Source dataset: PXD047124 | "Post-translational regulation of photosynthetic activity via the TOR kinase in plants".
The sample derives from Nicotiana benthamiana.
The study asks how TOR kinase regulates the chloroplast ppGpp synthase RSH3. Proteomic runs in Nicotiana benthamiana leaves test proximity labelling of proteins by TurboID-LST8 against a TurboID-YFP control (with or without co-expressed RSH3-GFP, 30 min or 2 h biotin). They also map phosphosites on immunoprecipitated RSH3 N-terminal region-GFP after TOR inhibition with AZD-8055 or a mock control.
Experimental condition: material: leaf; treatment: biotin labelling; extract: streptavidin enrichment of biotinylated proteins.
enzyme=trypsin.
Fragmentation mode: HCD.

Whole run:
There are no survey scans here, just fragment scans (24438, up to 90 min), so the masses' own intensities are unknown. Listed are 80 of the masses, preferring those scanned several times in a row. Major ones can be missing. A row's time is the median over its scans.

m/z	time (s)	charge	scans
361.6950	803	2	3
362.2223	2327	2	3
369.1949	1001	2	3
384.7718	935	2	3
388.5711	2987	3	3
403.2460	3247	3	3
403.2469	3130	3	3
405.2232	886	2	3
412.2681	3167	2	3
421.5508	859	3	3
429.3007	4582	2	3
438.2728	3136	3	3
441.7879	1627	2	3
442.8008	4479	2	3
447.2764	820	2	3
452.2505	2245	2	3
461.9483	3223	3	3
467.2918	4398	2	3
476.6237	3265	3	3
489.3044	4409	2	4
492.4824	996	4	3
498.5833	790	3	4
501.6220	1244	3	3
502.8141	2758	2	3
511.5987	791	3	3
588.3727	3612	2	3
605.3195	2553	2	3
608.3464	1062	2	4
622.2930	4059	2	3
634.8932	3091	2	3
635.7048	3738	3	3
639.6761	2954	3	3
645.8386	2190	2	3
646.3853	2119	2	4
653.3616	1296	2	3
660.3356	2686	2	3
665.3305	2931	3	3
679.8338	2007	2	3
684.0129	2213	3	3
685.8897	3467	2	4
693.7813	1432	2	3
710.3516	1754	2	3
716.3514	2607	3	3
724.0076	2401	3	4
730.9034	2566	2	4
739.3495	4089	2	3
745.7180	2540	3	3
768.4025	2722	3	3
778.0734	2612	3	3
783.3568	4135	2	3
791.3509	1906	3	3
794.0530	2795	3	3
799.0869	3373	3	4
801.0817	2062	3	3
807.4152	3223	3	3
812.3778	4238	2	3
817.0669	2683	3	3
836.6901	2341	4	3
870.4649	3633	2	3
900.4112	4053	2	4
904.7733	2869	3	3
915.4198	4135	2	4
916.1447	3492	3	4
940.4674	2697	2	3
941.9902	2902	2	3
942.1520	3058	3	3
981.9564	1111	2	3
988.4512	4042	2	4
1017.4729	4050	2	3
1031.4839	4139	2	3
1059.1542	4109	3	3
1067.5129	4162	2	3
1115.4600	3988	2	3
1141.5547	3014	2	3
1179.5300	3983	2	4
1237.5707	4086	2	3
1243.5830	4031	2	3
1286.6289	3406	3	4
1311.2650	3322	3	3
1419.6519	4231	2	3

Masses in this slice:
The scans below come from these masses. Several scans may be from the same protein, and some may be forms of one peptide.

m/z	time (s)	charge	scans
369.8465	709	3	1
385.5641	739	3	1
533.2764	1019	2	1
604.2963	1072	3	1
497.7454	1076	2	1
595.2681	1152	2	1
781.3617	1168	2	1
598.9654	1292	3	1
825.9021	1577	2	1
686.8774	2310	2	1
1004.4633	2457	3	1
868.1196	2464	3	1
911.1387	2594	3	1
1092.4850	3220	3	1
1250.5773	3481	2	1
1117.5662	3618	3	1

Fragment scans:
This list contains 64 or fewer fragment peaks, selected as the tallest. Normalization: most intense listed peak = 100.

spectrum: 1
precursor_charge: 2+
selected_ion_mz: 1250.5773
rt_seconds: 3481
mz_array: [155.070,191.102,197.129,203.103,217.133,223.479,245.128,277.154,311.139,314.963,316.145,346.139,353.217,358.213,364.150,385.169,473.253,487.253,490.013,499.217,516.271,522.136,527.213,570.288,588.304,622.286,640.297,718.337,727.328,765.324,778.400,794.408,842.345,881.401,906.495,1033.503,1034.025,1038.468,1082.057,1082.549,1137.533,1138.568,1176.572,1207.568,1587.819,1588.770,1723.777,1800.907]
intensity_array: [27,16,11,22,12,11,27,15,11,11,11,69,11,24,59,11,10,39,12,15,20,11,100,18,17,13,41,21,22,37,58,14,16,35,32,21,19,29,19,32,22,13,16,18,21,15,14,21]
Leading candidate: DTFYISDPVVGYSDYPFLETTA
Reliability: 0.90
Protein: 12-oxophytodienoate reductase (LOC104220906, A0A1U7VUX5, Nicotiana sylvestris)
Peak labels:
| m/z | ion |
|---|---|
| 191.102 | y(2) |
| 197.129 | PV internal |
| 203.103 | TT internal |
| 217.133 | PF-CO internal |
| 245.128 | PF internal |
| 277.154 | YI internal |
| 311.139 | FY internal |
| 346.139 | b(3)-H2O |
| 353.217 | PVVG internal |
| 358.213 | PFL internal |
| 364.150 | b(3) |
| 487.253 | PFLE internal |
| 499.217 | a(4) |
| 516.271 | y(5)-H2O |
| 527.213 | b(4) |
| 588.304 | PFLET internal |
| 622.286 | b(5)-H2O |
| 640.297 | b(5) |
| 727.328 | b(6) |
| 778.400 | y(7) |
| 1038.468 | b(9) |
| 1137.533 | b(10) |

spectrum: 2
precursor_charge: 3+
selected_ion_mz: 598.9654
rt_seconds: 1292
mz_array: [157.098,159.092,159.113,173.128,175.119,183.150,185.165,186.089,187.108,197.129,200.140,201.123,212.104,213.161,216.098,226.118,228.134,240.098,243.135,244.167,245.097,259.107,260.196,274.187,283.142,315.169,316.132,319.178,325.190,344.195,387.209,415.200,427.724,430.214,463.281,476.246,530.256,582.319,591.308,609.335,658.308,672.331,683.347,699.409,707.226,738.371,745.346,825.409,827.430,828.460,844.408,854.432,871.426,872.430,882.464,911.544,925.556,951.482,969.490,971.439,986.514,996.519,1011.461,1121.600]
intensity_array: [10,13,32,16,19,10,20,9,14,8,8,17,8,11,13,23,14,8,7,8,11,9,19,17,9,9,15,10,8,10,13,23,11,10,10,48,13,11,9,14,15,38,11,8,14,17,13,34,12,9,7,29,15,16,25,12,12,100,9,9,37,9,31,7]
Leading candidate: FGPQPM(ox)AVPPVQHMSR
Reliability: 0.99
Protein: Uncharacterized protein LOC104244885 (LOC104244885, A0A1U7YIQ8, Nicotiana sylvestris)
Peak labels:
| m/z | ion |
|---|---|
| 175.119 | y(1) |
| 283.142 | GPQ internal |
| 325.190 | PVQ internal |
| 415.200 | PM(ox)AV internal |
| 427.724 | y(7)++ |
| 430.214 | b(4) |
| 476.246 | y(8)++ |
| 530.256 | y(4) |
| 658.308 | y(5) |
| 683.347 | y(12)++ |
| 738.371 | y(13)-H2O++ |
| 745.346 | b(7) |
| 844.408 | b(8) |
| 854.432 | y(7) |
| 951.482 | y(8) |
| 1121.600 | y(10) |

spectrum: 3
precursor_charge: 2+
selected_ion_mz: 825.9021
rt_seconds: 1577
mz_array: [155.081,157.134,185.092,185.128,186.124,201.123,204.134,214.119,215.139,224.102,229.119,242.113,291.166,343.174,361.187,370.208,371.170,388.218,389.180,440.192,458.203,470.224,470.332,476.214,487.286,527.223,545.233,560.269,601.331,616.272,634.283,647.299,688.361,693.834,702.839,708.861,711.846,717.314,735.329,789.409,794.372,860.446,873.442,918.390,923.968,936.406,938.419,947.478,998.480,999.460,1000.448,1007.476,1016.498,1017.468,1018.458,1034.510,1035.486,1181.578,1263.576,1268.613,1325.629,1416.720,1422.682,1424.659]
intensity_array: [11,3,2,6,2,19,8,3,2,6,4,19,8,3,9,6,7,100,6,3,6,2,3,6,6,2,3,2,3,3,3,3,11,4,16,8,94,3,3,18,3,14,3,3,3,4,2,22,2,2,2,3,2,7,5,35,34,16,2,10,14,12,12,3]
Leading candidate: DLPGSFSSATSNVPSGK
Reliability: 0.99
Protein: Vesicle transport protein (LOC104244334, A0A1U7YGV2, Nicotiana sylvestris)
Peak labels:
| m/z | ion |
|---|---|
| 155.081 | PG internal |
| 185.092 | PS internal |
| 186.124 | y(2)-H2O |
| 201.123 | a(2) |
| 204.134 | y(2) |
| 214.119 | NV internal |
| 224.102 | PGS-H2O internal |
| 229.119 | b(2) |
| 242.113 | PGS internal |
| 291.166 | y(3) |
| 370.208 | y(4)-H2O |
| 388.218 | y(4) |
| 389.180 | PGSF internal |
| 470.224 | b(5) |
| 476.214 | PGSFS internal |
| 487.286 | y(5) |
| 601.331 | y(6) |
| 688.361 | y(7) |
| 702.839 | y(15)-H2O++ |
| 711.846 | y(15)++ |
| 789.409 | y(8) |
| 860.446 | y(9) |
| 947.478 | y(10) |
| 1016.498 | y(11)-H2O |
| 1034.510 | y(11) |
| 1181.578 | y(12) |
| 1263.576 | b(13) |
| 1268.613 | y(13) |
| 1325.629 | y(14) |
| 1422.682 | y(15) |

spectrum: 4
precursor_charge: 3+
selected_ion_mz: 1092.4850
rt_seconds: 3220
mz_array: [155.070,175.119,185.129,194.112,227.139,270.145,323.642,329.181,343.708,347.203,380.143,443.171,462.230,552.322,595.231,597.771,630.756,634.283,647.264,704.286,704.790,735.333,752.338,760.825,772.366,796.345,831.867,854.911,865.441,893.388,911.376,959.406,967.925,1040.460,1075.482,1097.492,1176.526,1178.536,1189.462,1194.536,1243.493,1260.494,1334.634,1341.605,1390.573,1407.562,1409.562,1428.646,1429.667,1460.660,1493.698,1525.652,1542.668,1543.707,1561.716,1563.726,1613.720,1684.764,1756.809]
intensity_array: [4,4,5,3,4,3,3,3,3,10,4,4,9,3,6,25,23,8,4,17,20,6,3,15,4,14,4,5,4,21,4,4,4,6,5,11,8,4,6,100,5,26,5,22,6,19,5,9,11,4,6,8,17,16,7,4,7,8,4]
Leading candidate: C(cam)PANGFYTYDAFIAAANSFPGFGTTGDDTAR
Reliability: 0.95
Protein: Acidic endochitinase Q (P17514, Nicotiana tabacum)
Peak labels:
| m/z | ion |
|---|---|
| 175.119 | y(1) |
| 185.129 | IA internal |
| 347.203 | y(3) |
| 380.143 | TYD internal |
| 443.171 | b(4) |
| 462.230 | y(4) |
| 597.771 | y(12)++ |
| 634.283 | y(6) |
| 647.264 | b(6) |
| 735.333 | y(7) |
| 893.388 | y(9) |
| 911.376 | b(8) |
| 1040.460 | y(10) |
| 1097.492 | y(11) |
| 1176.526 | y(12)-H2O |
| 1189.462 | b(10) |
| 1194.536 | y(12) |
| 1243.493 | b(11)-NH3 |
| 1260.494 | b(11) |
| 1341.605 | y(13) |
| 1407.562 | b(12) |
| 1428.646 | y(14) |
| 1525.652 | y(15)-NH3 |
| 1542.668 | y(15) |
| 1613.720 | y(16) |
| 1684.764 | y(17) |

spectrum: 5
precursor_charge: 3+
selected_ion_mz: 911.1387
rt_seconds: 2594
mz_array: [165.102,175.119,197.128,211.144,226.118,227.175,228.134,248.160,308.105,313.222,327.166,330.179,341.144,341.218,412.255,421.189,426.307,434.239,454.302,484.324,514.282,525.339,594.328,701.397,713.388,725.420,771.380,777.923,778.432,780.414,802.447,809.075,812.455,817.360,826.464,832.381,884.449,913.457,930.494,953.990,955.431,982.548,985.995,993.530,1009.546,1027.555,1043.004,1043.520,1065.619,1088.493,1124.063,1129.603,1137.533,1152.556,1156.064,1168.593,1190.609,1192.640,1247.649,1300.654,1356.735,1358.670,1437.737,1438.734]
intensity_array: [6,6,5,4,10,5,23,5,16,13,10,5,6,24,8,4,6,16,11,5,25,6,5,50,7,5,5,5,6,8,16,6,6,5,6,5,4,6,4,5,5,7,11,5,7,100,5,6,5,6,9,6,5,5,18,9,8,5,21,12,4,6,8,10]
Leading candidate: GGLLIAEATGVSDTAQGYPQTPGIWTK
Reliability: 0.99
Protein: 12-oxophytodienoate reductase (LOC104220906, A0A1U7VUX5, Nicotiana sylvestris)
Peak labels:
| m/z | ion |
|---|---|
| 226.118 | PQ internal |
| 227.175 | LL internal |
| 228.134 | b(3) |
| 248.160 | y(2) |
| 313.222 | a(4) |
| 327.166 | PQT internal |
| 341.218 | b(4) |
| 426.307 | a(5) |
| 434.239 | y(3) |
| 454.302 | b(5) |
| 514.282 | y(9)++ |
| 525.339 | b(6) |
| 701.397 | y(6) |
| 725.420 | b(8) |
| 802.447 | y(7) |
| 826.464 | b(9) |
| 930.494 | y(8) |
| 982.548 | b(11) |
| 1009.546 | y(9)-H2O |
| 1027.555 | y(9) |
| 1190.609 | y(10) |
| 1247.649 | y(11) |
| 1300.654 | y(25)-NH3++ |
| 1358.670 | y(12)-NH3 |

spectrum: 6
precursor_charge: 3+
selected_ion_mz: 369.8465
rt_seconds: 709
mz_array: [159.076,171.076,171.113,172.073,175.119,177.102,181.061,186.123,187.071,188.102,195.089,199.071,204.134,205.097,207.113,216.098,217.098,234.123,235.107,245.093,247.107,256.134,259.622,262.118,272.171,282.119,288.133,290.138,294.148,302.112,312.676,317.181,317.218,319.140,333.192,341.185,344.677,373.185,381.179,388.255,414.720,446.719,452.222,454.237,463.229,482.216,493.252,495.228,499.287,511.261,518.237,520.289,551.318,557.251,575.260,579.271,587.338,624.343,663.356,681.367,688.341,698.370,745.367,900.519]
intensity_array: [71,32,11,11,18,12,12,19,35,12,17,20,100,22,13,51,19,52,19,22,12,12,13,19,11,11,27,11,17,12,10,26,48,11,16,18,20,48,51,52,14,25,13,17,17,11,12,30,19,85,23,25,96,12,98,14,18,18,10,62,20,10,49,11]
Leading candidate: TNFGIGHSM(ox)K
Reliability: 0.99
Protein: Photosystem I P700 chlorophyll a apoprotein A2 (psaB, Q3C1H9, Nicotiana sylvestris)
Peak labels:
| m/z | ion |
|---|---|
| 188.102 | a(2) |
| 199.071 | b(2)-NH3 |
| 216.098 | b(2) |
| 256.134 | y(5)-CH4SO++ |
| 259.622 | y(4)++ |
| 282.119 | GHS internal |
| 288.133 | y(5)++ |
| 294.148 | y(2) |
| 312.676 | y(6)-CH4SO++ |
| 317.181 | y(3)-CH4SO |
| 319.140 | NFG internal |
| 341.185 | y(7)-CH4SO++ |
| 344.677 | y(6)++ |
| 373.185 | y(7)++ |
| 381.179 | y(3) |
| 414.720 | y(8)-CH4SO++ |
| 446.719 | y(8)++ |
| 454.237 | y(4)-CH4SO |
| 495.228 | y(9)-NH3++ |
| 511.261 | y(5)-CH4SO |
| 518.237 | y(4) |
| 557.251 | y(5)-H2O |
| 575.260 | y(5) |
| 624.343 | y(6)-CH4SO |
| 681.367 | y(7)-CH4SO |
| 688.341 | y(6) |
| 745.367 | y(7) |

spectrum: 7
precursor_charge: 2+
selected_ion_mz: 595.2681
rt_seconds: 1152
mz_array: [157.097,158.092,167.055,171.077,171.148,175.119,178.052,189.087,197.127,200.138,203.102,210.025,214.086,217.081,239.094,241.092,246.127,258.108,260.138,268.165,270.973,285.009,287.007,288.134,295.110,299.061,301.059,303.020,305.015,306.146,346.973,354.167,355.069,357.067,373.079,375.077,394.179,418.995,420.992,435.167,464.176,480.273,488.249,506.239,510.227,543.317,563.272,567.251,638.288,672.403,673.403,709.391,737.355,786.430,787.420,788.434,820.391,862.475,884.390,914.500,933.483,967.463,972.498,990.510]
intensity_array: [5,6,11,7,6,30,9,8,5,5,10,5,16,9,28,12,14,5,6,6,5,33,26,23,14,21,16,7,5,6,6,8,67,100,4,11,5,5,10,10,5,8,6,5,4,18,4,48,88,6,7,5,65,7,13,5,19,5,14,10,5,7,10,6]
Leading candidate: GTFM(ox)VAGGYDR
Reliability: 0.99
Protein: 12-oxophytodienoate reductase (LOC104220906, A0A1U7VUX5, Nicotiana sylvestris)
Peak labels:
| m/z | ion |
|---|---|
| 158.092 | y(1)-NH3 |
| 175.119 | y(1) |
| 288.134 | b(3)-H2O |
| 306.146 | b(3) |
| 394.179 | FM(ox)V internal |
| 435.167 | b(4)-H2O |
| 488.249 | b(5)-CH4SO |
| 510.227 | y(4) |
| 563.272 | precursor-CH4SO++ |
| 567.251 | y(5) |
| 638.288 | y(6) |
| 737.355 | y(7) |
| 820.391 | y(8)-CH4SO |
| 884.390 | y(8) |
| 967.463 | y(9)-CH4SO |

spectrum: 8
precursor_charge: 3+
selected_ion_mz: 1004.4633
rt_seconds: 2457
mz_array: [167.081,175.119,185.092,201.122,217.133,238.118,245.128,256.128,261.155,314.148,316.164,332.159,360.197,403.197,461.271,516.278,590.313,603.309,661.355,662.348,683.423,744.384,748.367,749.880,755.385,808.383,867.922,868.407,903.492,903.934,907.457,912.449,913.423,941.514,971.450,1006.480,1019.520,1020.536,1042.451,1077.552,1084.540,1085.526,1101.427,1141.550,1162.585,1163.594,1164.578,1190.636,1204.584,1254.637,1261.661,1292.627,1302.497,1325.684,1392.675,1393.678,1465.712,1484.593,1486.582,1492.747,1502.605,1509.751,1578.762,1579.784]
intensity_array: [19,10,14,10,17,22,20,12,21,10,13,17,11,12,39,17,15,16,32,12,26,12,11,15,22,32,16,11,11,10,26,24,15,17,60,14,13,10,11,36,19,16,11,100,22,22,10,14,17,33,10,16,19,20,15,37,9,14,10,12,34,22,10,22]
Leading candidate: LSPFASYM(ox)ESGDSNPSALGLYM(ox)AESLNK
Reliability: 0.99
Protein: 12-oxophytodienoate reductase (LOC104220906, A0A1U7VUX5, Nicotiana sylvestris)
Peak labels:
| m/z | ion |
|---|---|
| 167.081 | SP-H2O internal |
| 185.092 | SP internal |
| 201.122 | b(2) |
| 217.133 | PF-CO internal |
| 238.118 | PSA-H2O internal |
| 245.128 | PF internal |
| 256.128 | PSA internal |
| 261.155 | y(2) |
| 314.148 | SPF-H2O internal |
| 316.164 | PFA internal |
| 332.159 | SPF internal |
| 403.197 | SPFA internal |
| 461.271 | y(4) |
| 516.278 | b(5) |
| 590.313 | y(5) |
| 603.309 | b(6) |
| 661.355 | y(6) |
| 744.384 | y(7)-CH4SO |
| 748.367 | b(7)-H2O |
| 755.385 | y(14)++ |
| 808.383 | y(7) |
| 913.423 | b(8) |
| 971.450 | y(8) |
| 1020.536 | y(9)-CH4SO |
| 1042.451 | b(9) |
| 1077.552 | y(10)-CH4SO |
| 1084.540 | y(9) |
| 1141.550 | y(10) |
| 1190.636 | y(11)-CH4SO |
| 1254.637 | y(11) |
| 1325.684 | y(12) |
| 1484.593 | b(14)-H2O |
| 1492.747 | y(14)-NH3 |
| 1502.605 | b(14) |
| 1509.751 | y(14) |

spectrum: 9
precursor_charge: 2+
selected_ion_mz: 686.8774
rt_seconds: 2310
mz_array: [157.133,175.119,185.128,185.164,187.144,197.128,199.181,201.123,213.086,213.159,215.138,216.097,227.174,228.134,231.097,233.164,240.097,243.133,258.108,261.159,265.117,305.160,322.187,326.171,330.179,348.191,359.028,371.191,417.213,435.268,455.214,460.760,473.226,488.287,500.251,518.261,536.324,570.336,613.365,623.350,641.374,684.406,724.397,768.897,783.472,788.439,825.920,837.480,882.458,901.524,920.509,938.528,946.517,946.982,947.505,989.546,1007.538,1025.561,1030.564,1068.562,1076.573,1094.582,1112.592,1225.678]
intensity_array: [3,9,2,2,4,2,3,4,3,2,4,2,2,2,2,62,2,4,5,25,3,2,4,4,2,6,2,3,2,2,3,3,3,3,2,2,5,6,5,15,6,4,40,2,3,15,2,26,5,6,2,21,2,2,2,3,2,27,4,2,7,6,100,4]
Leading candidate: FLSSTLTSTIFR
Reliability: 0.99
Protein: Vesicle transport protein (LOC104244334, A0A1U7YGV2, Nicotiana sylvestris)
Peak labels:
| m/z | ion |
|---|---|
| 175.119 | y(1) |
| 187.144 | TL-CO internal |
| 197.128 | TL-H2O internal |
| 201.123 | LS internal |
| 215.138 | TL internal |
| 233.164 | a(2) |
| 261.159 | b(2) |
| 305.160 | y(2)-NH3 |
| 322.187 | y(2) |
| 330.179 | b(3)-H2O |
| 348.191 | b(3) |
| 417.213 | b(4)-H2O |
| 435.268 | y(3) |
| 460.760 | y(8)-H2O++ |
| 518.261 | b(5)-H2O |
| 623.350 | y(5) |
| 724.397 | y(6) |
| 837.480 | y(7) |
| 938.528 | y(8) |
| 1025.561 | y(9) |
| 1094.582 | y(10)-H2O |
| 1112.592 | y(10) |
| 1225.678 | y(11) |
Looks chimeric with: ETLEIFAPLANR (2+, m/z 687.38): b(2) 231.097, b(4) 473.226, y(5) 570.336, y(6) 641.374, y(7) 788.439, y(8) 901.524, y(9) 1030.564

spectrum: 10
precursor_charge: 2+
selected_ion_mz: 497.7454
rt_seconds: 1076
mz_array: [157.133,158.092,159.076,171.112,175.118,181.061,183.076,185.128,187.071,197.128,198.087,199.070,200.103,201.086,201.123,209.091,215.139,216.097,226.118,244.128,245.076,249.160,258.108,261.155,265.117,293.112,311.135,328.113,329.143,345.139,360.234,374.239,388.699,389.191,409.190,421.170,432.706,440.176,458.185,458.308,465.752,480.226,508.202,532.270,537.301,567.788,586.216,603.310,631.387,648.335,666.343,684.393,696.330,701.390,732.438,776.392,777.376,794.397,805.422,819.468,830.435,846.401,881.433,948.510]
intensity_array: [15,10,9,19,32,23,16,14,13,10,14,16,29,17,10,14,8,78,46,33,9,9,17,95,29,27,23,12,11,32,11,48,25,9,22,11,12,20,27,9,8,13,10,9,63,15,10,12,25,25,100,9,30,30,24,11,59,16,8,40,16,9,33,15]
Leading candidate: (ac)-ASQEYLNK
Reliability: 0.99
Protein: Uncharacterized protein LOC104244885 (LOC104244885, A0A1U7YIQ8, Nicotiana sylvestris)
Peak labels:
| m/z | ion |
|---|---|
| 183.076 | b(2)-H2O |
| 198.087 | SQ-H2O internal |
| 201.086 | b(2) |
| 216.097 | SQ internal |
| 244.128 | y(2)-NH3 |
| 258.108 | QE internal |
| 261.155 | y(2) |
| 265.117 | EY-CO internal |
| 293.112 | EY internal |
| 311.135 | b(3)-H2O |
| 329.143 | b(3) |
| 345.139 | SQE internal |
| 374.239 | y(3) |
| 388.699 | y(6)-H2O++ |
| 389.191 | y(6)-NH3++ |
| 421.170 | QEY internal |
| 432.706 | y(7)-NH3++ |
| 440.176 | b(4)-H2O |
| 458.185 | b(4) |
| 508.202 | SQEY internal |
| 537.301 | y(4) |
| 648.335 | y(5)-H2O |
| 666.343 | y(5) |
| 776.392 | y(6)-H2O |
| 777.376 | y(6)-NH3 |
| 794.397 | y(6) |
| 881.433 | y(7) |
Looks chimeric with: GILAADESTGTIGKR (3+, m/z 496.94): b(2) 171.112, y(1) 175.118, y(3) 360.234, y(6) 631.387, y(7) 732.438, y(8) 819.468, y(9) 948.510

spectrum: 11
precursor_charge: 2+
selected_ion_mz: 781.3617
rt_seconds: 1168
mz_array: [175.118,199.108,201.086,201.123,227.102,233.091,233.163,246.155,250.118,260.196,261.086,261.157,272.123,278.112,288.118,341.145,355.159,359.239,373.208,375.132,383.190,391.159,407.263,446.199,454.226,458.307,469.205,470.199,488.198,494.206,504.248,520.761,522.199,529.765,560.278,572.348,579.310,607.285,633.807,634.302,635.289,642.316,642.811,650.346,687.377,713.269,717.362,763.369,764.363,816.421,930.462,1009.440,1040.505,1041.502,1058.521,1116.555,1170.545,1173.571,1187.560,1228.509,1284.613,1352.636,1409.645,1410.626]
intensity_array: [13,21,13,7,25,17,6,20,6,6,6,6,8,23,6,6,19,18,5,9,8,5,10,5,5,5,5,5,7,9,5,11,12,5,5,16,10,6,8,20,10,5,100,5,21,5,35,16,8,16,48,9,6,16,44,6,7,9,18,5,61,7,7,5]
Leading candidate: YNPEQNEDNVLAR
Reliability: 0.99
Protein: Photosystem I P700 chlorophyll a apoprotein A2 (psaB, Q3C1H9, Nicotiana sylvestris)
Peak labels:
| m/z | ion |
|---|---|
| 175.118 | y(1) |
| 199.108 | PE-CO internal |
| 227.102 | PE internal |
| 246.155 | y(2) |
| 250.118 | a(2) |
| 261.086 | b(2)-NH3 |
| 278.112 | b(2) |
| 341.145 | NPE internal |
| 355.159 | PEQ internal |
| 359.239 | y(3) |
| 458.307 | y(4) |
| 469.205 | NPEQ internal |
| 520.761 | y(9)-H2O++ |
| 529.765 | y(9)++ |
| 572.348 | y(5) |
| 633.807 | y(11)-H2O++ |
| 634.302 | y(11)-NH3++ |
| 642.811 | y(11)++ |
| 687.377 | y(6) |
| 713.269 | PEQNED internal |
| 816.421 | y(7) |
| 930.462 | y(8) |
| 1040.505 | y(9)-H2O |
| 1041.502 | y(9)-NH3 |
| 1058.521 | y(9) |
| 1170.545 | y(10)-NH3 |
| 1187.560 | y(10) |
| 1284.613 | y(11) |

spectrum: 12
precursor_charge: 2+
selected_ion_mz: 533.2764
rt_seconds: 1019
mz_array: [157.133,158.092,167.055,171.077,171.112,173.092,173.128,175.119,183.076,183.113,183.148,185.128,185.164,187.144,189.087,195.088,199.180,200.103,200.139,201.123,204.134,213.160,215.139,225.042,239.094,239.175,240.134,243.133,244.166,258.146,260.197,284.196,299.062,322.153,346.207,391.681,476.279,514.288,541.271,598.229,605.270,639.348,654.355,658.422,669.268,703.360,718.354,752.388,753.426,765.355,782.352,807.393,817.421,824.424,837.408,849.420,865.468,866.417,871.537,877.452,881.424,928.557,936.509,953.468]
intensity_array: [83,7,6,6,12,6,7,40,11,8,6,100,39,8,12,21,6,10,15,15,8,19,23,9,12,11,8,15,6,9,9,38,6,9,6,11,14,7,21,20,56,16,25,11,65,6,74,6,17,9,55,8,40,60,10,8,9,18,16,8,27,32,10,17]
Leading candidate: ALVLAM(ox)EM(ox)R
Reliability: 0.99
Protein: Programmed cell death protein 4-like (LOC104238429, A0A1U7XJL8, Nicotiana sylvestris)
Peak labels:
| m/z | ion |
|---|---|
| 157.133 | a(2) |
| 158.092 | y(1)-NH3 |
| 175.119 | y(1) |
| 185.128 | b(2) |
| 284.196 | b(3) |
| 322.153 | y(2) |
| 391.681 | y(6)++ |
| 598.229 | y(4) |
| 605.270 | y(5)-CH4SO |
| 669.268 | y(5) |
| 718.354 | y(6)-CH4SO |
| 782.352 | y(6) |
| 817.421 | y(7)-CH4SO |
| 881.424 | y(7) |
Looks chimeric with: LEGQYSLTR (2+, m/z 533.78): b(2) 243.133, y(4) 476.279, y(5) 639.348, y(7) 824.424, y(8) 953.468

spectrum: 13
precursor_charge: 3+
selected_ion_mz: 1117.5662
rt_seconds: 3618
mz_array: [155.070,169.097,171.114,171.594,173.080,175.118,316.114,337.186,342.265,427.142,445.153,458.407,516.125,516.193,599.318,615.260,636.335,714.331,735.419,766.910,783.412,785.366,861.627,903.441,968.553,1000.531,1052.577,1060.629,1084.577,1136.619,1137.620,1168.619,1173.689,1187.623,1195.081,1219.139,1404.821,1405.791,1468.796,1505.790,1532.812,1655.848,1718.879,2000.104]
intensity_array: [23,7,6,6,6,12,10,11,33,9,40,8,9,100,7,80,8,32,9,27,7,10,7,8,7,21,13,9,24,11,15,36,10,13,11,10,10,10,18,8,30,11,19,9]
Leading candidate: (ac)-SGEEAVVAETPAPAPALGEPM(ox)DIM(ox)TALQLVLR
Reliability: 0.90
Protein: a variant or close relative of 40S ribosomal protein S12 (LOC104222119, A0A1U7WAC5, Nicotiana sylvestris)
Peak labels:
| m/z | ion |
|---|---|
| 169.097 | PA internal |
| 171.114 | AV internal |
| 175.118 | y(1) |
| 316.114 | b(3) |
| 337.186 | PAPA internal |
| 427.142 | b(4)-H2O |
| 445.153 | b(4) |
| 516.193 | b(5) |
| 615.260 | b(6) |
| 714.331 | b(7) |
| 766.910 | y(13)++ |
| 785.366 | b(8) |
| 1000.531 | y(18)++ |
| 1052.577 | y(20)-CH4SO++ |
| 1060.629 | y(9) |
| 1084.577 | y(20)++ |
| 1136.619 | y(22)-CH4SO++ |
| 1168.619 | y(22)++ |
| 1173.689 | y(10) |
| 1219.139 | y(23)++ |
| 1532.812 | y(13) |
| 1718.879 | y(15) |

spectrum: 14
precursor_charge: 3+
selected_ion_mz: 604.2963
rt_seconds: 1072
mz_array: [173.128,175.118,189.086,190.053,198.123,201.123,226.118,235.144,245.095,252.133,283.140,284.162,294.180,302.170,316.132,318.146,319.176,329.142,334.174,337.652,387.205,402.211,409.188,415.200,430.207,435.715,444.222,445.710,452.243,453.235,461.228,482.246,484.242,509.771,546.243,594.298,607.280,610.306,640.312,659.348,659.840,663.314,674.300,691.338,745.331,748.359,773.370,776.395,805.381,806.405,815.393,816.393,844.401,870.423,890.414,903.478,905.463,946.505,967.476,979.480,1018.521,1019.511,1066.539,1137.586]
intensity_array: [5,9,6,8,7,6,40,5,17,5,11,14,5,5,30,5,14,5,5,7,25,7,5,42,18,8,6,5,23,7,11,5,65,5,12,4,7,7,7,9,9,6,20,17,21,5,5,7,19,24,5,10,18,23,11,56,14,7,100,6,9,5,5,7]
Compared with scan 2, this peptide measures about 15.99 Da heavier. Shared peaks include scan 2's b(4), b(7), b(8) and y(1). Shifted by that mass, divided by the ion's charge: that scan's y(4) to 546.243, y(7) to 870.423, y(7)++ to 435.715, y(8) to 967.476, y(8)++ to 484.242.
Leading candidate: FGPQPM(ox)AVPPVQHM(ox)SR
Reliability: 0.99
Protein: Uncharacterized protein LOC104244885 (LOC104244885, A0A1U7YIQ8, Nicotiana sylvestris)
Peak labels:
| m/z | ion |
|---|---|
| 175.118 | y(1) |
| 283.140 | GPQ internal |
| 294.180 | VPP internal |
| 316.132 | PM(ox)A internal |
| 318.146 | M(ox)AV internal |
| 329.142 | y(5)-NH3++ |
| 337.652 | y(5)++ |
| 402.211 | a(4) |
| 409.188 | y(3) |
| 415.200 | PM(ox)AV internal |
| 430.207 | b(4) |
| 435.715 | y(7)++ |
| 452.243 | y(8)-CH4SO++ |
| 482.246 | y(4)-CH4SO |
| 484.242 | y(8)++ |
| 546.243 | y(4) |
| 610.306 | y(5)-CH4SO |
| 640.312 | PQPM(ox)AV internal |
| 674.300 | b(6) |
| 691.338 | y(12)++ |
| 745.331 | b(7) |
| 773.370 | y(6) |
| 844.401 | b(8) |
| 870.423 | y(7) |
| 903.478 | y(8)-CH4SO |
| 967.476 | y(8) |
| 1066.539 | y(9) |

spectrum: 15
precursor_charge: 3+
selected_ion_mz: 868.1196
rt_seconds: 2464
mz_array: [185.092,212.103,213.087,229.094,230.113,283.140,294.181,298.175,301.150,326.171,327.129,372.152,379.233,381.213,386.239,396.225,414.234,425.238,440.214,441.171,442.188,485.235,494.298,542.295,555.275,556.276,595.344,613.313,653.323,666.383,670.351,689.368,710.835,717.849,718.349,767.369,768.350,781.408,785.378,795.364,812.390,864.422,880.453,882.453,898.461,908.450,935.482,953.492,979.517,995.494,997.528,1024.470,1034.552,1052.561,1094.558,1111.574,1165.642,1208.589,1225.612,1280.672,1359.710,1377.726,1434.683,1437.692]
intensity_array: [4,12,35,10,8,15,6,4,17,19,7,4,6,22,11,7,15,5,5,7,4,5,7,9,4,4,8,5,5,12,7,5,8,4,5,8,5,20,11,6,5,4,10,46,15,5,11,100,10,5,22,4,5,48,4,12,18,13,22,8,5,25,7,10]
Leading candidate: AGTAIGQE(cam)LVNNPDLVATDATISFK
Reliability: 0.70
Other possibilities: none of these (0.30)
Protein: Acidic endochitinase Q (P17514, Nicotiana tabacum), if the peptide is right
Peak labels:
| m/z | ion |
|---|---|
| 185.092 | PD-CO internal |
| 212.103 | b(3)-H2O |
| 213.087 | PD internal |
| 229.094 | NN internal |
| 230.113 | b(3) |
| 283.140 | b(4)-H2O |
| 294.181 | y(2) |
| 298.175 | y(5)++ |
| 301.150 | b(4) |
| 326.171 | PDL internal |
| 327.129 | NPD internal |
| 372.152 | GQE(cam) internal |
| 381.213 | y(3) |
| 386.239 | a(5) |
| 396.225 | b(5)-H2O |
| 414.234 | b(5) |
| 425.238 | PDLV internal |
| 440.214 | NPDL internal |
| 441.171 | NNPD internal |
| 485.235 | IGQE(cam) internal |
| 494.298 | y(4) |
| 595.344 | y(5) |
| 666.383 | y(6) |
| 689.368 | y(13)++ |
| 767.369 | b(8)-H2O |
| 768.350 | b(8)-NH3 |
| 781.408 | y(7) |
| 785.378 | b(8) |
| 880.453 | b(9)-H2O |
| 882.453 | y(8) |
| 898.461 | b(9) |
| 935.482 | y(9)-H2O |
| 953.492 | y(9) |
| 979.517 | b(10)-H2O |
| 997.528 | b(10) |
| 1034.552 | y(10)-H2O |
| 1052.561 | y(10) |
| 1111.574 | b(11) |
| 1165.642 | y(11) |
| 1208.589 | b(12)-NH3 |
| 1225.612 | b(12) |
| 1280.672 | y(12) |
| 1359.710 | y(13)-H2O |
| 1377.726 | y(13) |
| 1437.692 | b(14) |

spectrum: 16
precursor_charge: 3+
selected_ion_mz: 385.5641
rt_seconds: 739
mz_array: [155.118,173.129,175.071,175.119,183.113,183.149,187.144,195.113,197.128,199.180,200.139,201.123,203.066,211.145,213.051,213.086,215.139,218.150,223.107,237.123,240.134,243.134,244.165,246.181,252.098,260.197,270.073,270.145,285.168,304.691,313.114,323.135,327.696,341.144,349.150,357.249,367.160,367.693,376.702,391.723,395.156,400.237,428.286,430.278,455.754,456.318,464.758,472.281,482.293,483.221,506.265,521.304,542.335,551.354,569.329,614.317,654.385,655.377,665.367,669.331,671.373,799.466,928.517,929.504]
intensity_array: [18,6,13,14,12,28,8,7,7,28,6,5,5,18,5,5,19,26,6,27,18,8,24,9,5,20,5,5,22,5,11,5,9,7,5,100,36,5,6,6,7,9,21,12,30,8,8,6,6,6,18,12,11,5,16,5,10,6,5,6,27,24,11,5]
Leading candidate: IIEKENPIAK
Reliability: 0.99
Protein: Proteinase inhibitor I-B-like (LOC104228851, A0A1U7WIC7, Nicotiana sylvestris)
Peak labels:
| m/z | ion |
|---|---|
| 199.180 | a(2) |
| 200.139 | y(2)-H2O |
| 201.123 | y(2)-NH3 |
| 218.150 | y(2) |
| 323.135 | ENP-H2O internal |
| 341.144 | ENP internal |
| 391.723 | y(7)-NH3++ |
| 400.237 | y(7)++ |
| 428.286 | y(4) |
| 455.754 | y(8)-H2O++ |
| 464.758 | y(8)++ |
| 521.304 | y(9)++ |
| 542.335 | y(5) |
| 671.373 | y(6) |
| 799.466 | y(7) |
| 928.517 | y(8) |

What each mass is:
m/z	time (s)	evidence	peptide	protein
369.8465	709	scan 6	TNFGIGHSM(ox)K	psaB
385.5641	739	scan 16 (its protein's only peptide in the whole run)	IIEKENPIAK	Proteinase inhibitor I-B-like (A0A1U7WIC7) (rests on one peptide)
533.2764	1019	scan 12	ALVLAM(ox)EM(ox)R	Programmed cell death protein 4-like (A0A1U7XJL8)
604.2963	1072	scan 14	FGPQPM(ox)AVPPVQHM(ox)SR	Uncharacterized protein LOC104244885 (A0A1U7YIQ8)
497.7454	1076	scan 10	(ac)-ASQEYLNK	Uncharacterized protein LOC104244885 (A0A1U7YIQ8)
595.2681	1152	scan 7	GTFM(ox)VAGGYDR	12-oxophytodienoate reductase (A0A1U7VUX5)
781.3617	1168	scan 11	YNPEQNEDNVLAR	psaB
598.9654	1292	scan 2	FGPQPM(ox)AVPPVQHMSR	Uncharacterized protein LOC104244885 (A0A1U7YIQ8)
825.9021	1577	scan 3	DLPGSFSSATSNVPSGK	Vesicle transport protein (A0A1U7YGV2)
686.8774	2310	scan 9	FLSSTLTSTIFR	Vesicle transport protein (A0A1U7YGV2)
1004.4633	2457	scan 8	LSPFASYM(ox)ESGDSNPSALGLYM(ox)AESLNK	12-oxophytodienoate reductase (A0A1U7VUX5)
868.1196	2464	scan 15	AGTAIGQE(cam)LVNNPDLVATDATISFK (uncertain)	Acidic endochitinase Q (P17514), if the peptide is right
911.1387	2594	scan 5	GGLLIAEATGVSDTAQGYPQTPGIWTK	12-oxophytodienoate reductase (A0A1U7VUX5)
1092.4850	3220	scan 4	C(cam)PANGFYTYDAFIAAANSFPGFGTTGDDTAR	Acidic endochitinase Q (P17514)
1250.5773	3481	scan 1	DTFYISDPVVGYSDYPFLETTA	12-oxophytodienoate reductase (A0A1U7VUX5)
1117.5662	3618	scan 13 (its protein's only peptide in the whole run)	(ac)-SGEEAVVAETPAPAPALGEPM(ox)DIM(ox)TALQLVLR	a variant or close relative of 40S ribosomal protein S12 (A0A1U7WAC5) (rests on one peptide)

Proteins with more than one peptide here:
- Scans 1, 5, 7 and 8: 4 peptides of 12-oxophytodienoate reductase (LOC104220906, A0A1U7VUX5, Nicotiana sylvestris). These scans cover residues 62-88, 241-268, 303-313 and 356-377 of its 377 residues.
- Scans 2, 10 and 14: 2 peptides of Uncharacterized protein LOC104244885 (LOC104244885, A0A1U7YIQ8, Nicotiana sylvestris). These scans cover residues 2-9 and 181-196 of its 260 residues.
- Scans 3 and 9: 2 peptides of Vesicle transport protein (LOC104244334, A0A1U7YGV2, Nicotiana sylvestris). These scans cover residues 70-86 and 208-219 of its 223 residues.
- Scans 6 and 11: 2 peptides of Photosystem I P700 chlorophyll a apoprotein A2 (psaB, Q3C1H9, Nicotiana sylvestris). These scans cover residues 293-302 and 398-410 of its 734 residues.